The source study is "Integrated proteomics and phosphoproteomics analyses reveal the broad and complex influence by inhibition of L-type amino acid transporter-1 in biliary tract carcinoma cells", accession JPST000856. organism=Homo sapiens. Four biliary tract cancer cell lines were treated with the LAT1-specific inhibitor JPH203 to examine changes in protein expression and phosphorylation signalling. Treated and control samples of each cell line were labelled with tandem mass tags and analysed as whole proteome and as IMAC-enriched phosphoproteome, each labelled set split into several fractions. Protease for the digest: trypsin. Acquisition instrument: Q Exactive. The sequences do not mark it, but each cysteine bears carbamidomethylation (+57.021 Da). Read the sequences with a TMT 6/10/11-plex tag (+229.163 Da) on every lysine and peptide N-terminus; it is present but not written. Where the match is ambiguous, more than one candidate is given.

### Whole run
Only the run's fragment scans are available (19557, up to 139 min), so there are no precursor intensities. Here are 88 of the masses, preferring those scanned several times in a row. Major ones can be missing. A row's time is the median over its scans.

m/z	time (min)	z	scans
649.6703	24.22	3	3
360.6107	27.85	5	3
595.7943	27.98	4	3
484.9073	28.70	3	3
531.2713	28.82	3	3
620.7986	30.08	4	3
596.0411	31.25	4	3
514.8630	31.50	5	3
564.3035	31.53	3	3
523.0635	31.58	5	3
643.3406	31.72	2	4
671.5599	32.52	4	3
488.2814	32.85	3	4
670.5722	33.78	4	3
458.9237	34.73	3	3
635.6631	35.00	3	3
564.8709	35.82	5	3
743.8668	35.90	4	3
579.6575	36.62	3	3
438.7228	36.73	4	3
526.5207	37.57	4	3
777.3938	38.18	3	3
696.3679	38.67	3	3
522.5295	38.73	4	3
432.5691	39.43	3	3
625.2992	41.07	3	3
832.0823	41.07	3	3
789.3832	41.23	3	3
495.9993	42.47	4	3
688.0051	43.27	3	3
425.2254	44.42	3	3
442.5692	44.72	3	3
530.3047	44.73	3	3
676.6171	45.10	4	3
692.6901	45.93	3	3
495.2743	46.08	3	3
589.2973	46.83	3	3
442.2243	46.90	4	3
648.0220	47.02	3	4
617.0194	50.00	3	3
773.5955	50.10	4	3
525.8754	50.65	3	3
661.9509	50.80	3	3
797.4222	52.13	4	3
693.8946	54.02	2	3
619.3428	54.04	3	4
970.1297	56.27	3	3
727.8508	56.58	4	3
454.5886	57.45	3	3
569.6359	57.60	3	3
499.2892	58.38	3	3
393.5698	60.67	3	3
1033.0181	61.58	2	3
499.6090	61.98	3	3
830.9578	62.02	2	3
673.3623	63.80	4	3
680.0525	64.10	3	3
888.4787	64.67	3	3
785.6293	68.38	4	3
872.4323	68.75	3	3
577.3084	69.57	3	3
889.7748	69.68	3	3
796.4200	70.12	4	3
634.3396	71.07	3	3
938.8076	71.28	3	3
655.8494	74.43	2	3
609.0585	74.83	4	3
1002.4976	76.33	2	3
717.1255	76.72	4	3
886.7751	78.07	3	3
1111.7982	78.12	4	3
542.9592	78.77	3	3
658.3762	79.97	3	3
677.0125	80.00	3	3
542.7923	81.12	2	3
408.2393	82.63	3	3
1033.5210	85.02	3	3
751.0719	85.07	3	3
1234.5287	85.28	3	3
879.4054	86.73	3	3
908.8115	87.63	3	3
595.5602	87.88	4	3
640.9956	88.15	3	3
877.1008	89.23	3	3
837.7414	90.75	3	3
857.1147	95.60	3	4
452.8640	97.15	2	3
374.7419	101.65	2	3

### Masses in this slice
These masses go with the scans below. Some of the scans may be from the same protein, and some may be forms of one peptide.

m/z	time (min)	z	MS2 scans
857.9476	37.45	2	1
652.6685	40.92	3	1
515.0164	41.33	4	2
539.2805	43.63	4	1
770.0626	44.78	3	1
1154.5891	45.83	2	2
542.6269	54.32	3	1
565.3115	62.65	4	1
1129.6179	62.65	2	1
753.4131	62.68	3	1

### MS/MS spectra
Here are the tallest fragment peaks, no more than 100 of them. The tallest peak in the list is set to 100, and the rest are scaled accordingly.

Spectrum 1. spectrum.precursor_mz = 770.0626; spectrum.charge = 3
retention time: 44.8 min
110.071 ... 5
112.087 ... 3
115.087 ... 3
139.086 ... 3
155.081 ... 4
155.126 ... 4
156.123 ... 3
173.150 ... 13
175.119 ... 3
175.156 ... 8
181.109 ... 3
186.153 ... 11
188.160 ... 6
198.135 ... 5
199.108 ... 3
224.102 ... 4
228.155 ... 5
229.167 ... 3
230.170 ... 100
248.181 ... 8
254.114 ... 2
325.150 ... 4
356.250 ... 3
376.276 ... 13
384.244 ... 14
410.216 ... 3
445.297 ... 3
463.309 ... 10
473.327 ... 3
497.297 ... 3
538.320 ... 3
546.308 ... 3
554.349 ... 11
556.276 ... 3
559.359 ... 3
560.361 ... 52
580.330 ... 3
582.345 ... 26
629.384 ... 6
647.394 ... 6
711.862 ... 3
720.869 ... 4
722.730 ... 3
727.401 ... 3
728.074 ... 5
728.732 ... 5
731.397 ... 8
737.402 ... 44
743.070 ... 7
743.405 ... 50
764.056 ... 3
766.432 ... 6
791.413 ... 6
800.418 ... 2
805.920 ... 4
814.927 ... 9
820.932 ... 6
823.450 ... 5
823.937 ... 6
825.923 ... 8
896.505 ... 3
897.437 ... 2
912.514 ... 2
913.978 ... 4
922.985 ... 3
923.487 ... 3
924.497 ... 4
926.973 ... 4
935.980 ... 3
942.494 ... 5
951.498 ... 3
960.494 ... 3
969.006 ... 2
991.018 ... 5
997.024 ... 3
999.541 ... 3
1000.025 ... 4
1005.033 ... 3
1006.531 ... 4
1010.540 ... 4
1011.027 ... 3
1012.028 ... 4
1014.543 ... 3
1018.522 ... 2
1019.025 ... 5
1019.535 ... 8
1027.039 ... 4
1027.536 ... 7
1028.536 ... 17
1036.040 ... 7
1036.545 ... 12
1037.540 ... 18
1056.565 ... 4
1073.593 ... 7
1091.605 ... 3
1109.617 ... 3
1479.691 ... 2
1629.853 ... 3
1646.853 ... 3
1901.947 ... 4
Peptide: PGPTPSGTNVGSSGRS[Phospho]PSK
P(correct): 60%
Next best: PGPTPSGT[Phospho]NVGSSGRSPSK, 15%; PGPTPSGTNVGSS[Phospho]GRSPSK, 10%; PGPTPSGTNVGS[Phospho]SGRSPSK, 10%
The fragments leave the site open.
Source protein: Protein transport protein Sec61 subunit beta (SEC61B, P60468)
Peak labels for the first candidate:
376.276,y1
463.309,y2
560.361,y3
384.244,b2
582.345,b4
766.432,b6
823.450,b7
924.497,b8
791.413,b15^2
445.297,y2-H2O
629.384,y4-H3PO4
1073.593,y9-H3PO4
814.927,y15-H3PO4^2
913.978,y17-H3PO4^2
942.494,y18-H3PO4^2
825.923,b16-H3PO4^2
356.250,a2
554.349,a4
896.505,a8
737.402,parent-H3PO4^3
764.056,parent-H2O^3
556.276,int PSGTNV
112.087,immonium R-NH3
230.170,cleaved tag

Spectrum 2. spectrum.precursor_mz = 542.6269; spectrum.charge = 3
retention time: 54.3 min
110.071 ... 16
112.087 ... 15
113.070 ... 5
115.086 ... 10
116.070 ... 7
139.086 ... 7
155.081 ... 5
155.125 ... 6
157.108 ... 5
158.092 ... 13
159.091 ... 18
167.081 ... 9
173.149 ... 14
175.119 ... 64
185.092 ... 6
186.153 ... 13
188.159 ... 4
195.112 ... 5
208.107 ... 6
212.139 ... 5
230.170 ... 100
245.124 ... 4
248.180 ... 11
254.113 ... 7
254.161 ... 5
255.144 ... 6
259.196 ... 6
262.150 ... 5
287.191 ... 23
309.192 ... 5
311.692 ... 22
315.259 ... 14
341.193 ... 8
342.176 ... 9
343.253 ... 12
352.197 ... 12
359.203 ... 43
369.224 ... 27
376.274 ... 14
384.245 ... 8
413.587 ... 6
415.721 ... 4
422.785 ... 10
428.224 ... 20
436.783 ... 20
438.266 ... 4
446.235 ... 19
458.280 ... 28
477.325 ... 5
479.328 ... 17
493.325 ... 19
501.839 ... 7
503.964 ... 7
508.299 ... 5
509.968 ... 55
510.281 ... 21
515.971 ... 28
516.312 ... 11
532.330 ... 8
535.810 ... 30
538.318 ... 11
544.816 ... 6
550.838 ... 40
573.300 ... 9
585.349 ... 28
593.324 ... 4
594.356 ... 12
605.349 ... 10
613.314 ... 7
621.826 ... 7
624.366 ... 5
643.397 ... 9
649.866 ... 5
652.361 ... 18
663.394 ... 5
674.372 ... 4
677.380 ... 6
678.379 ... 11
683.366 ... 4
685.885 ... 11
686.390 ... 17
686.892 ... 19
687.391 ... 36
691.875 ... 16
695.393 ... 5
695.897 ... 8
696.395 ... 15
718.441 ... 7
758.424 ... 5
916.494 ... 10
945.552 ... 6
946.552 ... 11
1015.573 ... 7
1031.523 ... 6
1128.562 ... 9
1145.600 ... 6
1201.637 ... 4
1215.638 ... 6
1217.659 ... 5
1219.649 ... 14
Peptide: IDGKLDS[Phospho]PSR
P(correct): 99%
Next best: none in contention
Source protein: Phospholipid transfer protein C2CD2L (C2CD2L, O14523)
Peak labels:
175.119,y1
262.150,y2
359.203,y3
343.253,b1
458.280,b2
436.783,b4^2
493.325,b5^2
550.838,b6^2
157.108,y1-H2O
158.092,y1-NH3
245.124,y2-NH3
341.193,y3-H2O
342.176,y3-NH3
428.224,y4-H3PO4
535.810,y8-H3PO4^2
593.324,y9-H3PO4^2
585.349,b7-H3PO4^2
315.259,a1
509.968,parent-H3PO4^3
643.397,int DGKL
112.087,immonium R-NH3
230.170,cleaved tag

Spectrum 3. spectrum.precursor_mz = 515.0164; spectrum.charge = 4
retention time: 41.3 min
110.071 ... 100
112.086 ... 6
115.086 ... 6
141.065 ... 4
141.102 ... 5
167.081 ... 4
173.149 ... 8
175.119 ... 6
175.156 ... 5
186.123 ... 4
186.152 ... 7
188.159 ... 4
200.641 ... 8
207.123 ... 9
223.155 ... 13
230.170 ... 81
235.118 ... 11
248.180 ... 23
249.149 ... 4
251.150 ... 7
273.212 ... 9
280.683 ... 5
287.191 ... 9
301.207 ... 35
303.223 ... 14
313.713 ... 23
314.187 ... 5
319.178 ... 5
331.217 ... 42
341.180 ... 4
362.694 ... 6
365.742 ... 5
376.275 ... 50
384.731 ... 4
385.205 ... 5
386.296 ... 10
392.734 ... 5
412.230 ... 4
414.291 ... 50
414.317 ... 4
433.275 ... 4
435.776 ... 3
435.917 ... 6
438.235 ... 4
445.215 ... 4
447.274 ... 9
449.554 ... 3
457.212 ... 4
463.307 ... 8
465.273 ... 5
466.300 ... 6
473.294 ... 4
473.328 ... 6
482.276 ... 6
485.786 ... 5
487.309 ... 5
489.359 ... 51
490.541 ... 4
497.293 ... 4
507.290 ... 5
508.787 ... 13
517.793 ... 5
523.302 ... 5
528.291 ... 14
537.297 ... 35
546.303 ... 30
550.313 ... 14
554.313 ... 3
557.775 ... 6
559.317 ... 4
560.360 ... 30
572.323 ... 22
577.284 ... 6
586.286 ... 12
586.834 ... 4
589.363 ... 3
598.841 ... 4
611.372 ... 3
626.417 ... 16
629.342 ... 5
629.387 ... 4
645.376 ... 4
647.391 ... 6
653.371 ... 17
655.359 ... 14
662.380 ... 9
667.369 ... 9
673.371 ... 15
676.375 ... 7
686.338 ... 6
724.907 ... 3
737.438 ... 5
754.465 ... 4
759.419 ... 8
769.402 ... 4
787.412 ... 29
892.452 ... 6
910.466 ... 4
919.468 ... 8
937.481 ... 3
Peptide: TPSGTNVGSS[Phospho]GRSPSK
P(correct): 60%
Next best: TPSGTNVGSSGRS[Phospho]PSK, 30%; TPSGTNVGS[Phospho]SGRSPSK, 10%
The fragments leave the site open.
Source protein: Protein transport protein Sec61 subunit beta (SEC61B, P60468)
Peak labels for the first candidate:
376.275,y1
463.307,y2
560.360,y3
280.683,y3^2
647.391,y4
557.775,y8^2
586.286,y9^2
331.217,b1
572.323,b4
673.371,b5
787.412,b6
465.273,y7-H3PO4^2
508.787,y8-H3PO4^2
537.297,y9-H3PO4^2
577.284,y9-H2O^2
586.834,y10-H3PO4^2
497.293,b3-H2O
554.313,b4-H2O
655.359,b5-H2O
769.402,b6-H2O
303.223,a1
487.309,a3
645.376,a5
759.419,a6
112.086,immonium R-NH3
230.170,cleaved tag

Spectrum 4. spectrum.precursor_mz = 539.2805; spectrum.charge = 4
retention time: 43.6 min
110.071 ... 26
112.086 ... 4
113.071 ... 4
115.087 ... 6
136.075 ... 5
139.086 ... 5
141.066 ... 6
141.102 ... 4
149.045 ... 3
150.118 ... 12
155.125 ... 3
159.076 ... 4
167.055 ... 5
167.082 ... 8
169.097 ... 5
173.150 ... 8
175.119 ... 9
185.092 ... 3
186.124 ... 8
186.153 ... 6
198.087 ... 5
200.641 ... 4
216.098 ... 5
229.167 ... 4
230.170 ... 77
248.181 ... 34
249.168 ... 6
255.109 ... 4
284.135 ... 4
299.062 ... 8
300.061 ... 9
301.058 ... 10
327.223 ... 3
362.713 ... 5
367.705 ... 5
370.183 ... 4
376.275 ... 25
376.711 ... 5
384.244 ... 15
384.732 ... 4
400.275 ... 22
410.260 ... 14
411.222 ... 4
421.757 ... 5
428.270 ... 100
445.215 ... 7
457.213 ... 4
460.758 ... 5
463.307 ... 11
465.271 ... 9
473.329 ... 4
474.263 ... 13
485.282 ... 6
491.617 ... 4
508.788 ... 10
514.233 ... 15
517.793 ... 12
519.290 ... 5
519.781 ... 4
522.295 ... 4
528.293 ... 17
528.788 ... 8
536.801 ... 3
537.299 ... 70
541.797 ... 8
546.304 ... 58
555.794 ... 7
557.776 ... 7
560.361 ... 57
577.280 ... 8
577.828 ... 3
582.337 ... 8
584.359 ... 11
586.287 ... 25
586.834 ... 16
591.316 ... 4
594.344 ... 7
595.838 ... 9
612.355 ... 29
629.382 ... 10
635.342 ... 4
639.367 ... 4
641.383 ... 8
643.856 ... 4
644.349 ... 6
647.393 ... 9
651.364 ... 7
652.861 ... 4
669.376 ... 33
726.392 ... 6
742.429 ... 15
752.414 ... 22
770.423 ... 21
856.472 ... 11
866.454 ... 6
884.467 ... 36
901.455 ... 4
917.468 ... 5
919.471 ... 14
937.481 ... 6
Peptide: PTPSGTNVGSSGRS[Phospho]PSK
P(correct): 75%
Next best: PTPSGTNVGSS[Phospho]GRSPSK, 20%
The fragments leave the site open.
Source protein: Protein transport protein Sec61 subunit beta (SEC61B, P60468)
Peak labels for the first candidate:
376.275,y1
463.307,y2
560.361,y3
557.776,y8^2
586.287,y9^2
327.223,b1
428.270,b2
612.355,b4
669.376,b5
770.423,b6
884.467,b7
629.382,y4-H3PO4
421.757,y6-H3PO4^2
465.271,y7-H3PO4^2
508.788,y8-H3PO4^2
537.299,y9-H3PO4^2
577.280,y9-H2O^2
586.834,y10-H3PO4^2
643.856,y11-H3PO4^2
410.260,b2-H2O
594.344,b4-H2O
651.364,b5-H2O
752.414,b6-H2O
866.454,b7-H2O
400.275,a2
584.359,a4
641.383,a5
742.429,a6
856.472,a7
141.066,int GT-H2O
159.076,int GT
167.082,int PS-H2O
185.092,int PS
198.087,int TN-H2O
216.098,int TN
112.086,immonium R-NH3
230.170,cleaved tag

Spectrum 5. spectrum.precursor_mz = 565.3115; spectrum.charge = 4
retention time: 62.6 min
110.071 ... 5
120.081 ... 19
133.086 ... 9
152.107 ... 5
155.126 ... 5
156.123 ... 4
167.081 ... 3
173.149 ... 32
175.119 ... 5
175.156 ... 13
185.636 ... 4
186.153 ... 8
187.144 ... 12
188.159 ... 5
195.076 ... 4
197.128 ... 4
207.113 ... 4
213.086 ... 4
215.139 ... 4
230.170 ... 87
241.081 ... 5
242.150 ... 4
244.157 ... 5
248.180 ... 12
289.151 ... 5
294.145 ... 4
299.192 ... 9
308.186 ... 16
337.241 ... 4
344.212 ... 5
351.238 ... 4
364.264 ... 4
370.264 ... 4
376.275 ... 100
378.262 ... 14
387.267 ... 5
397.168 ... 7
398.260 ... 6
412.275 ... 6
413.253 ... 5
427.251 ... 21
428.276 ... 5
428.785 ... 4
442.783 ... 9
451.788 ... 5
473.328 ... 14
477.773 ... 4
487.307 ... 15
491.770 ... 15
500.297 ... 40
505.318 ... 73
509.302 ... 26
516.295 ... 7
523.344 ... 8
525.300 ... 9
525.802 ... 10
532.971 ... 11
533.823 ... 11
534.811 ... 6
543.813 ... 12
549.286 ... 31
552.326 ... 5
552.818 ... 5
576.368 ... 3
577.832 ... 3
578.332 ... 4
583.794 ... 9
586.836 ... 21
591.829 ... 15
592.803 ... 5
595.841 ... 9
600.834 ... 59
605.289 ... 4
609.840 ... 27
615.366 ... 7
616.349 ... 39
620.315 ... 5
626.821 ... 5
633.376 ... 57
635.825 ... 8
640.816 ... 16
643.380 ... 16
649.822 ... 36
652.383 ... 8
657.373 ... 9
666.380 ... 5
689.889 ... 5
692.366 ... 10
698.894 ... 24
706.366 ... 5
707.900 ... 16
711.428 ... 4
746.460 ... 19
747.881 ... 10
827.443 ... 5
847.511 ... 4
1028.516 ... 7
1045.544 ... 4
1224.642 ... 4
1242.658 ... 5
Peptide: S[Phospho]VKEDSNLTLQEK
P(correct): 99%
Next best: none in contention
Source protein: Ras GTPase-activating-like protein IQGAP1 (IQGAP1, P46940)
Peak labels:
376.275,y1
505.318,y2
633.376,y3
746.460,y4
847.511,y5
397.168,b1
427.251,b3^2
491.770,b4^2
549.286,b5^2
592.803,b6^2
649.822,b7^2
706.366,b8^2
487.307,y2-H2O
244.157,y2-H2O^2
615.366,y3-H2O
616.349,y3-NH3
308.186,y3-H2O^2
398.260,b2-H3PO4
378.262,b3-H3PO4^2
442.783,b4-H3PO4^2
500.297,b5-H3PO4^2
543.813,b6-H3PO4^2
583.794,b6-H2O^2
600.834,b7-H3PO4^2
640.816,b7-H2O^2
657.373,b8-H3PO4^2
707.900,b9-H3PO4^2
747.881,b9-H2O^2
187.144,int LT-CO
197.128,int LT-H2O
215.139,int LT
242.150,int LQ
230.170,cleaved tag

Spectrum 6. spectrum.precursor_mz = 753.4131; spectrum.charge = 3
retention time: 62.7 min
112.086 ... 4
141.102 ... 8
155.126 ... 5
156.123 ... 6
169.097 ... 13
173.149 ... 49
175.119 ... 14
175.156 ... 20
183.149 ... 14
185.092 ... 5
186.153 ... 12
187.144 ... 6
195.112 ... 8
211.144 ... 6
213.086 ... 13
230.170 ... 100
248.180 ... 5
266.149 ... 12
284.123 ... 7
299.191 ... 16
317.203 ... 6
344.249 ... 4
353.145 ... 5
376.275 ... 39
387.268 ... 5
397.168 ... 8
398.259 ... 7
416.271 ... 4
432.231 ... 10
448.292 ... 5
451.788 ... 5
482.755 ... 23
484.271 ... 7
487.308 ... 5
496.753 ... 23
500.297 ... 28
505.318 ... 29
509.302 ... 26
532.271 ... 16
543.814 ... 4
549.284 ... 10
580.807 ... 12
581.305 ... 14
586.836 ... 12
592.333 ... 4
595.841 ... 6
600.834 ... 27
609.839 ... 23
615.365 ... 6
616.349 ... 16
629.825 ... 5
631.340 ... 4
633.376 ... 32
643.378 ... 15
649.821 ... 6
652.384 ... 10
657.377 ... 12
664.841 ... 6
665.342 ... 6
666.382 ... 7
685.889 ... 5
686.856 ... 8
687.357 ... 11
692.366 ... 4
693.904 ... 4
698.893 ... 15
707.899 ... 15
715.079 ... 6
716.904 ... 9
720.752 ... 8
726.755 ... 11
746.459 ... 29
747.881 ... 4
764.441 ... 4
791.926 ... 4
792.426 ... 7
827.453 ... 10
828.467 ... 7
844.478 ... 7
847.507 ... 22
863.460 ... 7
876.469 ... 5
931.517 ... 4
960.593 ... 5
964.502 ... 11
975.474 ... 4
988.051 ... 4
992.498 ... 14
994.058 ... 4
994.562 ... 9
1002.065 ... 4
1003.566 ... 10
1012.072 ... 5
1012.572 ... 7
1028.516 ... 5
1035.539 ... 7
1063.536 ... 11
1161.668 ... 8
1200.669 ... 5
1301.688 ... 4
Same neutral mass as scan 5, in a different charge state and at about the same time. A modification may sit on another residue here, which would move the fragments between the two sites. The peaks in common include scan 5's b7^2, y1, y2, y3, y4 and y5.
Peptide: SVKEDS[Phospho]NLTLQEK
P(correct): 60%
Next best: S[Phospho]VKEDSNLTLQEK, 40%
The fragments leave the site open.
Source protein: Ras GTPase-activating-like protein IQGAP1 (IQGAP1, P46940)
Peak labels for the first candidate:
376.275,y1
505.318,y2
633.376,y3
746.459,y4
847.507,y5
960.593,y6
317.203,b1
416.271,b2
387.268,b3^2
451.788,b4^2
509.302,b5^2
649.821,b7^2
487.308,y2-H2O
615.365,y3-H2O
616.349,y3-NH3
398.259,b2-H2O
500.297,b5-H2O^2
543.814,b6-H3PO4^2
1200.669,b7-H3PO4
600.834,b7-H3PO4^2
657.377,b8-H3PO4^2
707.899,b9-H3PO4^2
747.881,b9-H2O^2
764.441,b10-H3PO4^2
828.467,b11-H3PO4^2
720.752,parent-H3PO4^3
230.170,cleaved tag

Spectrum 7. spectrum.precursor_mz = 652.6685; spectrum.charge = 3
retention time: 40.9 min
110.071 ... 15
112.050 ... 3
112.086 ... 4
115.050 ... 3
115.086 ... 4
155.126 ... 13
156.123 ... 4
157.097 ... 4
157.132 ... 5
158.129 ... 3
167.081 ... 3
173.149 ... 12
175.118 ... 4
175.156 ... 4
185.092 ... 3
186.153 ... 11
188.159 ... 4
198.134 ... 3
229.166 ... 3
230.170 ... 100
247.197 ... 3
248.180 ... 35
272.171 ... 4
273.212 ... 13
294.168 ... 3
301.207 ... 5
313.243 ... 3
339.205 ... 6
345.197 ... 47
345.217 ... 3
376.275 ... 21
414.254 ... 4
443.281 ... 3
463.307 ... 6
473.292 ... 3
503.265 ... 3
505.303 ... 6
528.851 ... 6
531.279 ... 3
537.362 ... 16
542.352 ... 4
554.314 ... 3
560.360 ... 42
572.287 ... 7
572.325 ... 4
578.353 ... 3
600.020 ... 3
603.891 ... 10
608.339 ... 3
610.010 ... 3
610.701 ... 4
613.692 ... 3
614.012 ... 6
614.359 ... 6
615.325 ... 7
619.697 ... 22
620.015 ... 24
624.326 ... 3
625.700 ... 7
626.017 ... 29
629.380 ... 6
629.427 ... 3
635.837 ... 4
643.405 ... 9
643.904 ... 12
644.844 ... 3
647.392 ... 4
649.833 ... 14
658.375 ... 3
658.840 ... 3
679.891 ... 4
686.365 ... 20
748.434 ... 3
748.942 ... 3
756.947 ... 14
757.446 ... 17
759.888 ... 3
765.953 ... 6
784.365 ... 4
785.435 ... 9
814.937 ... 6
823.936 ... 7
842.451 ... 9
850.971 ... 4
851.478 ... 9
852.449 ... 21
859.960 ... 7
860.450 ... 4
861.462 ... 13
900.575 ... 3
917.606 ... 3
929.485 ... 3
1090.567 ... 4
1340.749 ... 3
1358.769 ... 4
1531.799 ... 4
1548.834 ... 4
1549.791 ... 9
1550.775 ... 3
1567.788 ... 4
Peptide: PSGTNVGSSGRS[Phospho]PSK
P(correct): 95%
Next best: none in contention
Source protein: Protein transport protein Sec61 subunit beta (SEC61B, P60468)
Peak labels:
376.275,y1
463.307,y2
560.360,y3
414.254,b2
572.325,b4
686.365,b5
785.435,b6
842.451,b7
929.485,b8
615.325,b11^2
542.352,y3-H2O
272.171,y3-NH3^2
629.380,y4-H3PO4
1531.799,y14-H3PO4
554.314,b4-H2O
649.833,b12-H3PO4^2
443.281,a3
658.375,a5
620.015,parent-H3PO4^3
112.086,immonium R-NH3
230.170,cleaved tag

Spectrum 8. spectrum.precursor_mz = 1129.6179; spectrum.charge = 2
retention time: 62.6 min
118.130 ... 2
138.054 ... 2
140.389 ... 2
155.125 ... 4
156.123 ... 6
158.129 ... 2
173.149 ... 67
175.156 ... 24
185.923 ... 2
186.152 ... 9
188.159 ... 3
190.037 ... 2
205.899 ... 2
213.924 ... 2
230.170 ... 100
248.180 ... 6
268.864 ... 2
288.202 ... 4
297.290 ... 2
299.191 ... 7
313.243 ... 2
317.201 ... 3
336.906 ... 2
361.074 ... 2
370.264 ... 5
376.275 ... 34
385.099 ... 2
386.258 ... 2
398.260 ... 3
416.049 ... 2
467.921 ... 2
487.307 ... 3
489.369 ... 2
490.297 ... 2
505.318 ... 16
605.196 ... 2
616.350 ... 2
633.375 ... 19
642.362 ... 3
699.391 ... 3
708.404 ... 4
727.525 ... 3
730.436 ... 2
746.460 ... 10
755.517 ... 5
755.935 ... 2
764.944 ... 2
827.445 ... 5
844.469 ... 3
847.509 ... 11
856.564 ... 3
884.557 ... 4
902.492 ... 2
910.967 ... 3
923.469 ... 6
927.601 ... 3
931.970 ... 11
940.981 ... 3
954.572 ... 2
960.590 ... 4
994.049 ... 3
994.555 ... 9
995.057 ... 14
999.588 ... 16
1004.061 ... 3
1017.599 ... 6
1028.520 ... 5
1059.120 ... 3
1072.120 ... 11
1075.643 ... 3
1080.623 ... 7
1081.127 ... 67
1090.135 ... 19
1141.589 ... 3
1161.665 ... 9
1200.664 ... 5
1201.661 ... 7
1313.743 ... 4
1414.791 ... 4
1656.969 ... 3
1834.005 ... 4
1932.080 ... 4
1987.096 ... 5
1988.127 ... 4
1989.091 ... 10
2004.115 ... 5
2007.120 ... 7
The same neutral mass as scan 5, at another charge and at about the same time. Recurring here: scan 5's y1, y2, y3, y4 and y5.
Peptide: S[Phospho]VKEDSNLTLQEK
P(correct): 99%
Next best: none in contention
Source protein: Ras GTPase-activating-like protein IQGAP1 (IQGAP1, P46940)
Peak labels:
376.275,y1
505.318,y2
633.375,y3
746.460,y4
847.509,y5
960.590,y6
1161.665,y8
487.307,y2-H2O
616.350,y3-NH3
398.260,b2-H3PO4
755.517,b3-H3PO4
884.557,b4-H3PO4
999.588,b5-H3PO4
1200.664,b7-H3PO4
1313.743,b8-H3PO4
1414.791,b9-H3PO4
1080.623,parent-H3PO4^2
230.170,cleaved tag
1201.661,b7-H3PO4 iso1

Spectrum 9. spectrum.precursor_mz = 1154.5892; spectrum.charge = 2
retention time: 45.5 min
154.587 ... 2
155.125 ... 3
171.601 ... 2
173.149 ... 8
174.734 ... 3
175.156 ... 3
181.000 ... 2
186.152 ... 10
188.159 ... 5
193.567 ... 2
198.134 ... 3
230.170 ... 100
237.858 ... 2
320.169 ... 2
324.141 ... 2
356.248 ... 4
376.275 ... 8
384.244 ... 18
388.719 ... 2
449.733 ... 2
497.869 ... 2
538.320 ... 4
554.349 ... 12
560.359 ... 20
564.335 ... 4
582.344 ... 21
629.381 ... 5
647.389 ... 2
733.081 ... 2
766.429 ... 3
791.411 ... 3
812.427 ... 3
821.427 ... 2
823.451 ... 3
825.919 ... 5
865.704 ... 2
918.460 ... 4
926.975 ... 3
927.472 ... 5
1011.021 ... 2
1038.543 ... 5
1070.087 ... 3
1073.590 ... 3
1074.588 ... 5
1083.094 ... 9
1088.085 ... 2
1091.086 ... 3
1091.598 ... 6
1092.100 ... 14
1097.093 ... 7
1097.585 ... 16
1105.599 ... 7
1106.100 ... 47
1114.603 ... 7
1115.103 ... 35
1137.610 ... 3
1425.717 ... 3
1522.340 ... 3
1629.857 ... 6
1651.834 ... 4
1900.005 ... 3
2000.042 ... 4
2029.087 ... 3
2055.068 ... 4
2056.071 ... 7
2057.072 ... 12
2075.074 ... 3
Relative to scan 7, this peptide measures about 352.18 Da heavier. Recurring here: that scan's y1 and y3. Moved by the same mass, divided by the ion's charge: scan 7's b2 to 766.429 (b6 here), b5 to 1038.543 (b9 here), b6 to 1137.610 (b10 here), b11^2 to 791.411 (b15^2 here).
Peptide: PGPTPSGTNVGSSGRS[Phospho]PSK
P(correct): 95%
Next best: none in contention
Source protein: Protein transport protein Sec61 subunit beta (SEC61B, P60468)
Peak labels:
376.275,y1
560.359,y3
384.244,b2
582.344,b4
766.429,b6
823.451,b7
1038.543,b9
1137.610,b10
1425.717,b14
791.411,b15^2
629.381,y4-H3PO4
1073.590,y9-H3PO4
564.335,b4-H2O
825.919,b16-H3PO4^2
356.248,a2
554.349,a4
1105.599,parent-H3PO4^2
230.170,cleaved tag

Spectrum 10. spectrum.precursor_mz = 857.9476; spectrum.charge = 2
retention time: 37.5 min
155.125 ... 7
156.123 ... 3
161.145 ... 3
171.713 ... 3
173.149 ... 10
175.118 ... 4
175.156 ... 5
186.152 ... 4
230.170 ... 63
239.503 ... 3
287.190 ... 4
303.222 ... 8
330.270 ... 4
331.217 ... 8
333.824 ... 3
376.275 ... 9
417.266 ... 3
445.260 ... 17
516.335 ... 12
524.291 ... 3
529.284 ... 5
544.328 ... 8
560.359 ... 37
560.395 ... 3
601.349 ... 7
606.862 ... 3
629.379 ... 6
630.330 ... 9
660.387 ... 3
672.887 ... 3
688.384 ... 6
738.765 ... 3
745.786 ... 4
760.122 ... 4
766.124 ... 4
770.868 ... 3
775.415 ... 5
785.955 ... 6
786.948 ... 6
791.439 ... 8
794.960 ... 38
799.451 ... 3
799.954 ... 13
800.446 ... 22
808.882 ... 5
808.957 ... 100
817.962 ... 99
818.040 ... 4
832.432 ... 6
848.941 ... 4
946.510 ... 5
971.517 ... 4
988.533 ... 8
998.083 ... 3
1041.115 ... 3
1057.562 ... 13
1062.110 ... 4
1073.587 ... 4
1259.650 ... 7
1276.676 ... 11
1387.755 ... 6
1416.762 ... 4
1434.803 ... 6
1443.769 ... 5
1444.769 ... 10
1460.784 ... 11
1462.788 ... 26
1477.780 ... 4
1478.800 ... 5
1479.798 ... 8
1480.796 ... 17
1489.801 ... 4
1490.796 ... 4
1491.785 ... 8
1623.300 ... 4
Against scan 7, this peptide measures about 241.10 Da lighter. Shared peaks include that scan's y1 and y3. Shifted by that mass: that scan's b4 to 331.217 (b1 here), b5 to 445.260 (b2 here), b6 to 544.328 (b3 here), b7 to 601.349 (b4 here), b8 to 688.384 (b5 here).
Peptide: TNVGSSGRS[Phospho]PSK
P(correct): 99%
Next best: none in contention
Source protein: Protein transport protein Sec61 subunit beta (SEC61B, P60468)
Peak labels:
376.275,y1
560.359,y3
331.217,b1
445.260,b2
544.328,b3
601.349,b4
688.384,b5
775.415,b6
832.432,b7
988.533,b8
629.379,y4-H3PO4
1073.587,y9-H3PO4
971.517,b8-NH3
1057.562,b9-H3PO4
529.284,b9-H3PO4^2
303.222,a1
417.266,a2
516.335,a3
660.387,a5
808.957,parent-H3PO4^2
848.941,parent-H2O^2
230.170,cleaved tag

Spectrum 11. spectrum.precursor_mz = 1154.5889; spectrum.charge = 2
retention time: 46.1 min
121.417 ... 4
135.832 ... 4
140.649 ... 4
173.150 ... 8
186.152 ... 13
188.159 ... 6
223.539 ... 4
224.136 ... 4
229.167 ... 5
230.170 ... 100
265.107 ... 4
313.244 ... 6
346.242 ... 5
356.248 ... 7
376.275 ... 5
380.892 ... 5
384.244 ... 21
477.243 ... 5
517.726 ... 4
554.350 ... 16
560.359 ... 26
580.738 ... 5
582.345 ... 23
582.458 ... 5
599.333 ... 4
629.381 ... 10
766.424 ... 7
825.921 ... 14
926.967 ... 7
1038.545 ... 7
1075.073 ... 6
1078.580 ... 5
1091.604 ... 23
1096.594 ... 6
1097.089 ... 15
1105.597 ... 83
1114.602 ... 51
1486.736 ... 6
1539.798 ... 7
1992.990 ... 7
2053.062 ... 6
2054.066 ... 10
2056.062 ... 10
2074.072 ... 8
Same precursor as scan 9. Shared peaks include scan 9's b2, b4, b6, b9, y1 and y3.
Peptide: PGPTPSGTNVGSSGRS[Phospho]PSK
P(correct): 75%
Next best: PGPTPSGT[Phospho]NVGSSGRSPSK, 10%; other, 15%
The fragments leave the site open.
Source protein: Protein transport protein Sec61 subunit beta (SEC61B, P60468)
Peak labels for the first candidate:
376.275,y1
560.359,y3
384.244,b2
582.345,b4
766.424,b6
1038.545,b9
629.381,y4-H3PO4
825.921,b16-H3PO4^2
356.248,a2
554.350,a4
1105.597,parent-H3PO4^2
230.170,cleaved tag

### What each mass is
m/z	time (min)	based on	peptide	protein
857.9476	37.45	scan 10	TNVGSSGRS[Phospho]PSK	SEC61B
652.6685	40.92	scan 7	PSGTNVGSSGRS[Phospho]PSK	SEC61B
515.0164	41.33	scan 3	TPSGTNVGSS[Phospho]GRSPSK (site uncertain)	SEC61B
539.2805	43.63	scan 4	PTPSGTNVGSSGRS[Phospho]PSK (site uncertain)	SEC61B
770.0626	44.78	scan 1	PGPTPSGTNVGSSGRS[Phospho]PSK (site uncertain)	SEC61B
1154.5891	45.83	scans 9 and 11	PGPTPSGTNVGSSGRS[Phospho]PSK	SEC61B
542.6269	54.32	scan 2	IDGKLDS[Phospho]PSR	C2CD2L
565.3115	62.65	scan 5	S[Phospho]VKEDSNLTLQEK	IQGAP1
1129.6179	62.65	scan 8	S[Phospho]VKEDSNLTLQEK	IQGAP1
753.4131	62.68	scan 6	SVKEDS[Phospho]NLTLQEK (site uncertain)	IQGAP1

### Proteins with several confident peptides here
- Scans 1, 3, 4, 7, 9, 10 and 11: 5 peptides of Protein transport protein Sec61 subunit beta (SEC61B, P60468). These scans cover residues 2-20 of its 96 residues.